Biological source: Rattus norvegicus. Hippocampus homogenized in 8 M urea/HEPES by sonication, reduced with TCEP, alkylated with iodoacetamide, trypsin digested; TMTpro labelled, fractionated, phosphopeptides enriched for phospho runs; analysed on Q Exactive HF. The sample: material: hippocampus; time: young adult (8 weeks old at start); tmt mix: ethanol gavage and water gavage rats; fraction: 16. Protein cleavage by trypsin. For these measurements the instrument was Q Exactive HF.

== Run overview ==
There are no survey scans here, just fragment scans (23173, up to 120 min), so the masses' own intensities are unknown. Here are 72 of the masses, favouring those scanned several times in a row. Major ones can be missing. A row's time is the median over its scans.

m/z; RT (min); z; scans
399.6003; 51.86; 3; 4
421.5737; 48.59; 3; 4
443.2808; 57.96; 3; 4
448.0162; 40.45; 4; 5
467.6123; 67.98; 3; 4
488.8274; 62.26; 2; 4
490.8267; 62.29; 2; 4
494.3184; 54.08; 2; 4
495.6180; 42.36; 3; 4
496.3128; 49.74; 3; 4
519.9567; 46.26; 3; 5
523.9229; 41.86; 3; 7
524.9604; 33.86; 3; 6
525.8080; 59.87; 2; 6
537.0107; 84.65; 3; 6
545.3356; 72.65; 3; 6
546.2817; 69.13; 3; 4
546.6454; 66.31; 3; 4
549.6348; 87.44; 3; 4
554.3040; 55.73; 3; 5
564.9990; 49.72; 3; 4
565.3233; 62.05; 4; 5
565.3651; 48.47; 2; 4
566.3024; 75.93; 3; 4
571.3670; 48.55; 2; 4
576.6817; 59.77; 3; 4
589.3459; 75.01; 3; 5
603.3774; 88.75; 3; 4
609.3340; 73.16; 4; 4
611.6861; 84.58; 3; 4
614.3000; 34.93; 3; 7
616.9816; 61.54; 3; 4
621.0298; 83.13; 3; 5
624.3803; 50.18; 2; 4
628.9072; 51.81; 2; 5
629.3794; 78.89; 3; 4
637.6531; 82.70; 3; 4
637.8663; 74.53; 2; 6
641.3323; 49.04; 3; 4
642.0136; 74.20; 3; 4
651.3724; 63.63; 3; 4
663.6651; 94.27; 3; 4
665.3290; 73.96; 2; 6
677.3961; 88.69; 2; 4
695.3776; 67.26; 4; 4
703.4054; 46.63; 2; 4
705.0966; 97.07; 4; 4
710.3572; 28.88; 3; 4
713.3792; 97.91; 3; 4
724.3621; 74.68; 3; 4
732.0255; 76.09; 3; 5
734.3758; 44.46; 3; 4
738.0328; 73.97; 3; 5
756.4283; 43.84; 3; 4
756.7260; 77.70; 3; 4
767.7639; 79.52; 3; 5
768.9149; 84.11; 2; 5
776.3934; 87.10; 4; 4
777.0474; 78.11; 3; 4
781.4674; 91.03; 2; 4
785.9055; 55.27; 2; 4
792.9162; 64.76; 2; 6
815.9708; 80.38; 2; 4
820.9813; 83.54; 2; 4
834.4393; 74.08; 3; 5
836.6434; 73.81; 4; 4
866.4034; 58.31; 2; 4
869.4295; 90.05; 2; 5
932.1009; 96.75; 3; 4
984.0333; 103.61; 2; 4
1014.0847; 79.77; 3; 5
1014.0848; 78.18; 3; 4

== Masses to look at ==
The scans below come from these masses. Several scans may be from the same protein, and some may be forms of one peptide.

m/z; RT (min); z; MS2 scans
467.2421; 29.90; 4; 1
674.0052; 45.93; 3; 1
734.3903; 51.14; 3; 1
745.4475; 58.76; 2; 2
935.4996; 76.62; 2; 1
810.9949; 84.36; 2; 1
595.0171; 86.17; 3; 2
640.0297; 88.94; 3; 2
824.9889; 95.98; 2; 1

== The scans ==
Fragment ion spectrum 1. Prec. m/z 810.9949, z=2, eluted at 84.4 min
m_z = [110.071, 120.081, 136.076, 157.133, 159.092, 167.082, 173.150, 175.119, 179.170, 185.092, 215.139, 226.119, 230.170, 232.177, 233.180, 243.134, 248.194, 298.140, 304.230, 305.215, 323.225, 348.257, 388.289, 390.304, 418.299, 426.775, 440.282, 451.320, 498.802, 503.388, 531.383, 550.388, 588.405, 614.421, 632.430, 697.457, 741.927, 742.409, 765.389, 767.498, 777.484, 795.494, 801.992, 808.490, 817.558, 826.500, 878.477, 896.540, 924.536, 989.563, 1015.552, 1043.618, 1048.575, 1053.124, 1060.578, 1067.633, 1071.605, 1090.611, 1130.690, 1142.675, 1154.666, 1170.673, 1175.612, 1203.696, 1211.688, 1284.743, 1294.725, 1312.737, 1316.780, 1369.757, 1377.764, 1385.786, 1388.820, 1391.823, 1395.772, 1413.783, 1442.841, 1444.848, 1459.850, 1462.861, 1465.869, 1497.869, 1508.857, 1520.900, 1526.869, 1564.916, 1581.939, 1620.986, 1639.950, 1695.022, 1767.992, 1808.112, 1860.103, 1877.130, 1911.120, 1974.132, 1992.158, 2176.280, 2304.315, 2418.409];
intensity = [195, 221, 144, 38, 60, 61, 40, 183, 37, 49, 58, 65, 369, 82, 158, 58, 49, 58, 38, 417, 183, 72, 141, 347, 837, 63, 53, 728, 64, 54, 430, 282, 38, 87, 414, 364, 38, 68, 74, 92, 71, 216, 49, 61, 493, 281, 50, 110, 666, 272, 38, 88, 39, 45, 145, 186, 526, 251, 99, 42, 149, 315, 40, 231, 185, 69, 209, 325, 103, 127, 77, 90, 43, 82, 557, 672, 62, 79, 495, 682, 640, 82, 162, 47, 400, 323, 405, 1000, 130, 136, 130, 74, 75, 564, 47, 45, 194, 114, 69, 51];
Candidate sequences:
#1 [TMTpro]-LLTYEFVK[TMTpro], probability 99%
Ion assignments: 1620.99 precursor; 418.30 b1; 451.32 y1; 924.54 b5; 1071.61 b6; 531.38 b2; 305.22 tag ion; 632.43 b3; 697.46 y3; 390.30 a1; 1170.67 b7; 550.39 y2; 826.50 y4; 989.56 y5; 1090.61 y6; 1203.70 y7; 120.08 imm(F); 795.49 b4; 136.08 imm(Y); 896.54 a5; 767.50 a4; 614.42 b3-H2O; 777.48 b4-H2O; 808.49 y4-H2O; 503.39 a2; 801.99 precursor-H2O^2; 1142.68 a7

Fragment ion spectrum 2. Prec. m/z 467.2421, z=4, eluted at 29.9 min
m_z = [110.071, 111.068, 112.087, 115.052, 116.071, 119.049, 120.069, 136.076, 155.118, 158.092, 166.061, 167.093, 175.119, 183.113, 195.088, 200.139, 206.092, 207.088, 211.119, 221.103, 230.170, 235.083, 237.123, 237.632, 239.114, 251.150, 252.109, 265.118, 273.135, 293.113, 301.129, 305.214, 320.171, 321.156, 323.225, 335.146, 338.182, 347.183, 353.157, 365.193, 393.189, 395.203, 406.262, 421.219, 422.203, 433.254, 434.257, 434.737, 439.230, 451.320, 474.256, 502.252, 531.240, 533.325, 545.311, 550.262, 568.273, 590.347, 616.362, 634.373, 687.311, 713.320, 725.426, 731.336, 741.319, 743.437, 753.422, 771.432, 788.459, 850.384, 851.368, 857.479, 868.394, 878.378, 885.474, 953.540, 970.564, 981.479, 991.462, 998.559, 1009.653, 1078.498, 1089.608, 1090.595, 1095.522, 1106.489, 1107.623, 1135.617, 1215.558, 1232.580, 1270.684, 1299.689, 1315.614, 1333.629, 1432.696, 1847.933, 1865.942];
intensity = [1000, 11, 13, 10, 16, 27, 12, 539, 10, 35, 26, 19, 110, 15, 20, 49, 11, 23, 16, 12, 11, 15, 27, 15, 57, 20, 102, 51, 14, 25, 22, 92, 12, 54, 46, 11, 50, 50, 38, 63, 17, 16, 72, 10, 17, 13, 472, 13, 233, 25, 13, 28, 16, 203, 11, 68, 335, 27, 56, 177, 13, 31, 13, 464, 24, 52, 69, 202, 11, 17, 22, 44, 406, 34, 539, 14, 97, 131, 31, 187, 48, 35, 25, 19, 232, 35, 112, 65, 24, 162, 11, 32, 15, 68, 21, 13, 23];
Candidate sequences:
#1 [TMTpro]-EVTHNIHYETYR, probability 99%
Ion assignments: 110.07 imm(H); 136.08 imm(Y); 885.47 b5; 434.26 b1; 731.34 y5; 868.39 y6; 568.27 y4; 439.23 y3; 1095.52 y8; 533.33 b2; 771.43 b4; 998.56 b6; 634.37 b3; 1232.58 y9; 981.48 y7; 1107.62 a7; 175.12 y1; 252.11 HN internal; 970.56 a6; 305.21 tag ion; 406.26 a1; 753.42 b4-H2O; 550.26 y4-H2O; 1333.63 y10; 1135.62 b7; 365.19 HNI internal; 239.11 TH internal; 616.36 b3-H2O; 321.16 y2-NH3; 743.44 a4; 265.12 TY internal; 338.18 y2; 857.48 a5; 353.16 THN internal; 158.09 y1-NH3; 1078.50 y8-NH3; 713.32 y5-H2O; 502.25 HNIH internal; 237.12 TY-CO internal; 293.11 YE internal; 1215.56 y9-NH3; 1865.94 precursor; 851.37 y6-NH3; 301.13 HY internal; 1432.70 y11; 251.15 IH internal; 422.20 y3-NH3; 850.38 y6-H2O; 211.12 TH-CO internal; 1315.61 y10-H2O; 273.14 HY-CO internal; 112.09 imm(R-NH3); 221.10 TH-H2O internal; 320.17 y2-H2O; 335.15 THN-H2O internal; 421.22 y3-H2O

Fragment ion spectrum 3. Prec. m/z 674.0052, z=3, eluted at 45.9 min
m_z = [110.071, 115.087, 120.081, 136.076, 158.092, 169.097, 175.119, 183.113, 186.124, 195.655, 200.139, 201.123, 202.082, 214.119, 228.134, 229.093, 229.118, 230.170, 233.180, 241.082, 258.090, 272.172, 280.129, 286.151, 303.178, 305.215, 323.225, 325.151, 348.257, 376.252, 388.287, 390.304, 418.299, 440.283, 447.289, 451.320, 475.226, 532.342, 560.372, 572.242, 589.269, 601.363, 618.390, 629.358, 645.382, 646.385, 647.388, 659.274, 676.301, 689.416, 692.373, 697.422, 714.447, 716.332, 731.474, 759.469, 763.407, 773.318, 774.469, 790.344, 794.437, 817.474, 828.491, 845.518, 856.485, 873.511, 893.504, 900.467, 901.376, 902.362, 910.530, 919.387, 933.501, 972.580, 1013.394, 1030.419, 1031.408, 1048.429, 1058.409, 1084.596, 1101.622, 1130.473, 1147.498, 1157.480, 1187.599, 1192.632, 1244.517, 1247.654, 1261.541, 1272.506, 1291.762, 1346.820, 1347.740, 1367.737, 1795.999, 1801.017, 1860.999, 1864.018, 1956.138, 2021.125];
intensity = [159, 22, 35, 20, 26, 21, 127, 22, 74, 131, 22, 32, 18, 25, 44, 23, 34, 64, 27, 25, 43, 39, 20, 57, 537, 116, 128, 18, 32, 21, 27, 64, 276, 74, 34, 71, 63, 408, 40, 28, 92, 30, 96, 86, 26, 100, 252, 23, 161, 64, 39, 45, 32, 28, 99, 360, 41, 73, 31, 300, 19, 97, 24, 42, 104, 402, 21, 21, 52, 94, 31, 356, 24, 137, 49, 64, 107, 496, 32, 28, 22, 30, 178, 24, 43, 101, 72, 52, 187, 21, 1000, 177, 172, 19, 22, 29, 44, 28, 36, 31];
Candidate sequences:
#1 [TMTpro]-INNLNVEENSNGDQR, probability 99%
Ion assignments: 303.18 y2; 1048.43 y9; 532.34 b2; 873.51 b5; 759.47 b4; 919.39 y8; 790.34 y7; 418.30 b1; 1261.54 y11; 1147.50 y10; 676.30 y6; 972.58 b6; 175.12 y1; 305.22 tag ion; 1031.41 y9-NH3; 856.49 b5-NH3; 646.39 b3; 731.47 a4; 618.39 a3; 902.36 y8-NH3; 589.27 y5; 629.36 b3-NH3; 186.12 NV-CO internal; 773.32 y7-NH3; 1244.52 y11-NH3; 1030.42 y9-H2O; 390.30 a1; 475.23 y4; 286.15 y2-NH3; 901.38 y8-H2O; 228.13 NL internal; 845.52 a5; 229.12 VE internal; 201.12 VE-CO internal; 1130.47 y10-NH3; 1084.60 b7-NH3; 572.24 y5-NH3; 158.09 y1-NH3; 214.12 NV internal; 229.09 NN internal; 659.27 y6-NH3; 1101.62 b7; 200.14 NL-CO internal; 202.08 NS internal

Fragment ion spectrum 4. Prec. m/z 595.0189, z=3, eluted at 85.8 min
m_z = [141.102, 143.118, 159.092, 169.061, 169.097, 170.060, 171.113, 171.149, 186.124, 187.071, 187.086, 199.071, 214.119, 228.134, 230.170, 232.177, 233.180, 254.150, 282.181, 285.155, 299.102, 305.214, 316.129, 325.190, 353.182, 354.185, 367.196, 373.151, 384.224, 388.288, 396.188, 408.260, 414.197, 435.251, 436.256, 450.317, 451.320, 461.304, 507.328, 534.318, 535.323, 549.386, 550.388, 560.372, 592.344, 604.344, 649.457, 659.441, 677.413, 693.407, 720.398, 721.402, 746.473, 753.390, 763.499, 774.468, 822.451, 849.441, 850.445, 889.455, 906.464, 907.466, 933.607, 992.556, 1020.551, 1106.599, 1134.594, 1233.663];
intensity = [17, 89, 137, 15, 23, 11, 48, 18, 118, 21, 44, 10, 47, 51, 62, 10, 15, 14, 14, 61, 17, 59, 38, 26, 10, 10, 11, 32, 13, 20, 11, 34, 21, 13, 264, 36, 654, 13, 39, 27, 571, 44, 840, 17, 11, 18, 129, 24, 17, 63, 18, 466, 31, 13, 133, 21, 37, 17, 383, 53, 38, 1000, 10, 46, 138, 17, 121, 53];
Candidate sequences:
#1 [TMTpro]-MVWEGLNVVK[TMTpro], probability 99%
Ion assignments: 907.47 b5; 550.39 y2; 451.32 y1; 535.32 b2; 721.40 b3; 850.45 b4; 436.26 b1; 1020.55 b6; 159.09 imm(W); 763.50 y4; 649.46 y3; 1134.59 b7; 186.12 NV-CO internal; 143.12 GL-CO internal; 693.41 a3; 285.16 GLN internal; 305.21 tag ion; 1233.66 b8; 889.46 b5-H2O; 228.13 LN internal; 171.11 GL internal; 214.12 NV internal; 992.56 a6; 507.33 a2; 316.13 WE internal; 822.45 a4; 408.26 a1; 373.15 WEG internal; 746.47 y4-NH3; 187.07 EG internal; 414.20 EGLN internal; 1106.60 a7; 169.06 EG-H2O internal; 384.22 GLNV internal; 933.61 y6

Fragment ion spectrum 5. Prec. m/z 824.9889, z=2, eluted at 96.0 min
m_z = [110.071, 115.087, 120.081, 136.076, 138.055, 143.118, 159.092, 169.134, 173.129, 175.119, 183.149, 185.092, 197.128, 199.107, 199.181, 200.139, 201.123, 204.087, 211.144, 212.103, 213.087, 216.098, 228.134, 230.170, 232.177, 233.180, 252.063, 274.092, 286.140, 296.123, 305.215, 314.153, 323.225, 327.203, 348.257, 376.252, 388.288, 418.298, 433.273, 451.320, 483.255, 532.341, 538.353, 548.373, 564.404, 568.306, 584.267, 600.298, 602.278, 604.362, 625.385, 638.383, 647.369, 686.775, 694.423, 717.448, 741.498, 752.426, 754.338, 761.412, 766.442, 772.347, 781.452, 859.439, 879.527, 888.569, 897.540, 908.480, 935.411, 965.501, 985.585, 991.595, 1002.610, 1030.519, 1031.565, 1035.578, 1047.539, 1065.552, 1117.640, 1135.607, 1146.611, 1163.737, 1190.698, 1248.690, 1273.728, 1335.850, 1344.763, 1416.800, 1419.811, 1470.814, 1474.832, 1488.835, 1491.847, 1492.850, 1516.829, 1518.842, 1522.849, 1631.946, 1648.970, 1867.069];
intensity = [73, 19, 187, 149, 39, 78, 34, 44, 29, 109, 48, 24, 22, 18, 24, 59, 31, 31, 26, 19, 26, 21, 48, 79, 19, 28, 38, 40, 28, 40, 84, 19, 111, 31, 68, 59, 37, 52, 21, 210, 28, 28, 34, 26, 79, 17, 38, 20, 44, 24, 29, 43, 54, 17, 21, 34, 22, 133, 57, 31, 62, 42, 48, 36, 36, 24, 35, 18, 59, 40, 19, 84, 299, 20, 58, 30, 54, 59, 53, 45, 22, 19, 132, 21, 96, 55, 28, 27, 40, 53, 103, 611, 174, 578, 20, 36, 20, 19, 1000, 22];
Candidate sequences:
#1 [TMTpro]-AGVDNFGLGLLLR, probability 99%
Ion assignments: 1648.97 precursor; 1002.61 y9; 120.08 imm(F); 175.12 y1; 1273.73 y12; 305.22 tag ion; 348.26 a1; 376.25 b1; 647.37 b4; 1117.64 y10; 1135.61 b9; 965.50 b7; 761.41 b5; 532.34 b3; 888.57 y8; 741.50 y7; 433.27 b2; 1248.69 b10; 985.59 y9-NH3; 908.48 b6

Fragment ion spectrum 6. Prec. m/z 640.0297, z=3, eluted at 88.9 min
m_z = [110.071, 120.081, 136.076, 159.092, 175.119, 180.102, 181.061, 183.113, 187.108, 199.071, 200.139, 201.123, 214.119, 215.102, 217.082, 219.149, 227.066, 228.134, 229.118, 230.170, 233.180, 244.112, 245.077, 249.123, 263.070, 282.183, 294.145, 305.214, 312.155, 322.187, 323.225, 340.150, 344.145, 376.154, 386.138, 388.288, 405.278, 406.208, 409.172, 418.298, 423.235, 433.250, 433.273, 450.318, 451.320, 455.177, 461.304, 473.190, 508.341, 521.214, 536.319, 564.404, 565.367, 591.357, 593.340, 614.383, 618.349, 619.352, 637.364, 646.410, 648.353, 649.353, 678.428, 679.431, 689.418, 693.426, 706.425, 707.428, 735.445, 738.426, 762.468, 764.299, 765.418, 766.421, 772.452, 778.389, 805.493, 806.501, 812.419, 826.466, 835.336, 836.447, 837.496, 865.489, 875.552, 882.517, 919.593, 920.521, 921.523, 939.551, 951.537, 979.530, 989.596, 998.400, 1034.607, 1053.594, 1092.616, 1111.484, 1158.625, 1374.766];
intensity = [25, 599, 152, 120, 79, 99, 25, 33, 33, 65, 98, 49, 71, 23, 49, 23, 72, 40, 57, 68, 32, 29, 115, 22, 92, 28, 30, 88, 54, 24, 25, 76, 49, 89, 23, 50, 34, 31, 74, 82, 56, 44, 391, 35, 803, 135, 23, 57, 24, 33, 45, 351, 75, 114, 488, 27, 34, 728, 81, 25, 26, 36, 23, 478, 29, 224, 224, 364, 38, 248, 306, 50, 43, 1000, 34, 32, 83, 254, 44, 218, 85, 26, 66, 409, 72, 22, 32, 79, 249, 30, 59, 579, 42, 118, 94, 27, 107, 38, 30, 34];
Candidate sequences:
#1 [TMTpro]-QWFVNIM[Oxidation]DIK[TMTpro], probability 99%
Ion assignments: 766.42 b3; 451.32 y1; 619.35 b2; 120.08 imm(F); 979.53 b5; 679.43 y3; 865.49 b4; 433.27 b1; 564.40 y2; 762.47 y4-CH4SO; 738.43 a3; 826.47 y4; 159.09 imm(W); 591.36 a2; 1092.62 b6; 200.14 NI-CO internal; 263.07 M[Oxidation]D internal; 376.15 IM[Oxidation]D internal; 305.21 tag ion; 875.55 y5-CH4SO; 214.12 VN internal; 837.50 a4; 951.54 a5; 229.12 DI internal; 201.12 DI-CO internal; 989.60 y6-CH4SO; 228.13 NI internal; 405.28 a1; 939.55 y5; 1053.59 y6

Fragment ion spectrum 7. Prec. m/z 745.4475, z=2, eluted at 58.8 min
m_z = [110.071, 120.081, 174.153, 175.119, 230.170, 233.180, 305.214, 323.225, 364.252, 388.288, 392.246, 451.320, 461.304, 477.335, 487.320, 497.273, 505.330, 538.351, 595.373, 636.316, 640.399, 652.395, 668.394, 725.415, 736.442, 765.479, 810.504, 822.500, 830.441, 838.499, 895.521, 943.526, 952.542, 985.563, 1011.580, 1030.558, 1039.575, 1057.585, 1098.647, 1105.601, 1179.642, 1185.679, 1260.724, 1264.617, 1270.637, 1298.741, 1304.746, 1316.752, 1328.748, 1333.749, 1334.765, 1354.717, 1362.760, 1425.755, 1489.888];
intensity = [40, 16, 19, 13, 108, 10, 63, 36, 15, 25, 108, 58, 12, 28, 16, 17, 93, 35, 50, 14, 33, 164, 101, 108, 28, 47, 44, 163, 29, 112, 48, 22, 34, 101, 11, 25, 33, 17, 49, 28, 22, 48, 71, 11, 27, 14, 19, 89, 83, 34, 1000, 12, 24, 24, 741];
Candidate sequences:
#1 [TMTpro]-SLYGLGGSK[TMTpro], probability 99%
Ion assignments: 1489.89 precursor; 652.40 y4; 822.50 y6; 838.50 b5; 392.25 b1; 725.42 b4; 668.39 b3; 985.56 y7; 505.33 b2; 305.21 tag ion; 451.32 y1; 595.37 y3; 1098.65 y8; 895.52 b6; 765.48 y5; 810.50 a5; 538.35 y2; 952.54 b7; 640.40 a3; 1039.58 b8; 736.44 precursor-H2O^2; 477.34 a2; 487.32 b2-H2O; 364.25 a1; 1011.58 a8

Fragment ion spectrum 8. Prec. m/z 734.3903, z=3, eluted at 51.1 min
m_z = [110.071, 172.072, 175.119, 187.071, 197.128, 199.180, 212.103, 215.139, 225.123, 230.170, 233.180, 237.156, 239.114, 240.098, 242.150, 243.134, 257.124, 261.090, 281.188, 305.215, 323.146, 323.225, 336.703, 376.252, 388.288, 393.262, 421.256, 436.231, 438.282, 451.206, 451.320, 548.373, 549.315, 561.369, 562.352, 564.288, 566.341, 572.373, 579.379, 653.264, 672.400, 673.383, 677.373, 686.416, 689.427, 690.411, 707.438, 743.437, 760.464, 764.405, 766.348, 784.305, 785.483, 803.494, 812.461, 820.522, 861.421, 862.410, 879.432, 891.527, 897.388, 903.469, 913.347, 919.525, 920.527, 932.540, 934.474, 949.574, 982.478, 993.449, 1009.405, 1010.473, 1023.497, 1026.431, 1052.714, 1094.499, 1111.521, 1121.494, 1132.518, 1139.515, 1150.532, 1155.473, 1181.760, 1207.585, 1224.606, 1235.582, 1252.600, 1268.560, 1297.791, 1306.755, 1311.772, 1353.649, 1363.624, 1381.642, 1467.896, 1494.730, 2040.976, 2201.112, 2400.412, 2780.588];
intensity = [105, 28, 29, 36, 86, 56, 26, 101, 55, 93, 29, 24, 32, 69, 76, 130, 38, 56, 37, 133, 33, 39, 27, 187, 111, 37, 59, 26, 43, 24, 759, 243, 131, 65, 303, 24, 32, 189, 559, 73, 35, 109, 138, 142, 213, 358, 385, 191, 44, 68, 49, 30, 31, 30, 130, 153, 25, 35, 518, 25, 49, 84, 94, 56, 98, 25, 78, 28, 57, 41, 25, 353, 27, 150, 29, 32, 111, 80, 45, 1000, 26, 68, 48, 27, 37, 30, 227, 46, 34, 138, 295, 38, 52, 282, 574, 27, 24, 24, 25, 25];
Candidate sequences:
#1 LLGHQQSDMELEIQQK[TMTpro], probability 99%
Ion assignments: 1139.52 b10; 451.32 y1; 579.38 y2; 879.43 b8; 707.44 y3; 690.41 y3-NH3; 1010.47 b9; 562.35 y2-NH3; 1381.64 b12; 1252.60 b11; 689.43 y3-H2O; 820.52 y4; 677.37 b6; 305.22 tag ion; 549.32 b5; 243.13 EL internal; 1111.52 a10; 110.07 imm(H); 215.14 EL-CO internal; 242.15 IQ internal; 764.41 b7; 561.37 y2-H2O; 421.26 b4; 982.48 a9; 199.18 a2; 261.09 ME internal; 225.12 EL-H2O internal; 1363.62 b12-H2O; 993.45 b9-NH3; 257.12 QQ internal; 1353.65 a12; 393.26 a4; 1224.61 a11; 862.41 b8-NH3; 323.15 GHQ internal; 1235.58 b11-NH3; 803.49 y4-NH3; 1494.73 b13; 436.23 LGHQ internal; 861.42 b8-H2O; 932.54 y5-NH3; 451.21 GHQQ internal

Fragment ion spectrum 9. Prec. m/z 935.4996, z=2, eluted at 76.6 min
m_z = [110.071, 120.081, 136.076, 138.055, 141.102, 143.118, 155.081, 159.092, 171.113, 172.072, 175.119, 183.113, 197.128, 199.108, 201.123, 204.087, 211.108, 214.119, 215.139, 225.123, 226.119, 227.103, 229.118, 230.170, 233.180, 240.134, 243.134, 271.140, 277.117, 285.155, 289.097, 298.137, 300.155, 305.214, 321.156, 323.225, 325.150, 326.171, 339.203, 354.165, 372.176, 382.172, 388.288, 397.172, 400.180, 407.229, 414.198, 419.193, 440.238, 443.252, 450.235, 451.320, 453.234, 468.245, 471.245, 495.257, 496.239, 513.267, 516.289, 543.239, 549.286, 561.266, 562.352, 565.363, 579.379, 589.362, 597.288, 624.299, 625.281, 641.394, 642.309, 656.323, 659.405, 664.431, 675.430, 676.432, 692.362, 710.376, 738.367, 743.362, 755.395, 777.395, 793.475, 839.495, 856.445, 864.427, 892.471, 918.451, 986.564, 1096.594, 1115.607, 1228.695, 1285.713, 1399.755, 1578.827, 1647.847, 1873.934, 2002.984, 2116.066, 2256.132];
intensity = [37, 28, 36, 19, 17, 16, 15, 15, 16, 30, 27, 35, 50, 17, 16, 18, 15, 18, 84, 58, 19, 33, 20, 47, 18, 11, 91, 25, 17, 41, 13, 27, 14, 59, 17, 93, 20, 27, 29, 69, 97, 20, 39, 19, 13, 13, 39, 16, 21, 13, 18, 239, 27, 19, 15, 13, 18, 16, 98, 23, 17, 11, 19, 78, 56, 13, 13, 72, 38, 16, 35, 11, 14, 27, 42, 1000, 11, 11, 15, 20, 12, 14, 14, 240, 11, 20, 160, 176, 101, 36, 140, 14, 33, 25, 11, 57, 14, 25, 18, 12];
Candidate sequences:
#1 ELEVNGIEFYPQK[TMTpro], probability 99%
Ion assignments: 676.43 y3; 839.50 y4; 451.32 y1; 1115.61 y6; 986.56 y5; 372.18 b3; 243.13 b2; 215.14 a2; 624.30 b6-H2O; 354.17 b3-H2O; 305.21 tag ion; 225.12 b2-H2O; 579.38 y2; 285.16 NGI internal; 414.20 NGIE internal; 625.28 b6-NH3; 136.08 imm(Y); 642.31 b6; 1285.71 y8; 172.07 NG internal; 120.08 imm(F); 453.23 b4-H2O; 271.14 VNG internal; 1399.76 y9; 229.12 EV internal; 226.12 PQ internal; 562.35 y2-NH3; 214.12 VN internal; 277.12 EF internal; 143.12 GI-CO internal; 171.11 GI internal; 201.12 EV-CO internal; 471.25 b4; 738.37 b7-NH3; 211.11 EV-H2O internal; 659.41 y3-NH3; 300.16 GIE internal; 1228.70 y7; 443.25 a4; 400.18 EVNG internal; 755.40 b7

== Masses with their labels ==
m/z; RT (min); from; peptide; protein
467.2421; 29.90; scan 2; [TMTpro]-EVTHNIHYETYR; Septin3
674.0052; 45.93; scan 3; [TMTpro]-INNLNVEENSNGDQR; Maged1
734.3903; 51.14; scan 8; LLGHQQSDMELEIQQK[TMTpro]; Iars2
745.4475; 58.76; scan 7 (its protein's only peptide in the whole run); [TMTpro]-SLYGLGGSK[TMTpro]; KRT6A of Homo sapiens (or a close relative), a contaminant (rests on one peptide)
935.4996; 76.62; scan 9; ELEVNGIEFYPQK[TMTpro]; Septin3
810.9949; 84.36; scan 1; [TMTpro]-LLTYEFVK[TMTpro]; Maged1
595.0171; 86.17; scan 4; [TMTpro]-MVWEGLNVVK[TMTpro]; Nme2 (or a close relative)
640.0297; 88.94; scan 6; [TMTpro]-QWFVNIM[Oxidation]DIK[TMTpro]; Iars2
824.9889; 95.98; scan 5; [TMTpro]-AGVDNFGLGLLLR; Oxct1

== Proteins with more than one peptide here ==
- Scans 1 and 3: 2 peptides of Melanoma-associated antigen D1 (Maged1, Q9ES73). These scans cover residues 249-263 and 603-610 of its 775 residues.
- Scans 2 and 9: 2 peptides of Neuronal-specific septin-3 (Septin3, Q9WU34). These scans cover residues 227-239 and 314-325 of its 358 residues.
- Scans 6 and 8: 2 peptides of Isoleucine--tRNA ligase, mitochondrial (Iars2, A0A0G2K261). These scans cover residues 75-90 and 480-489 of its 986 residues.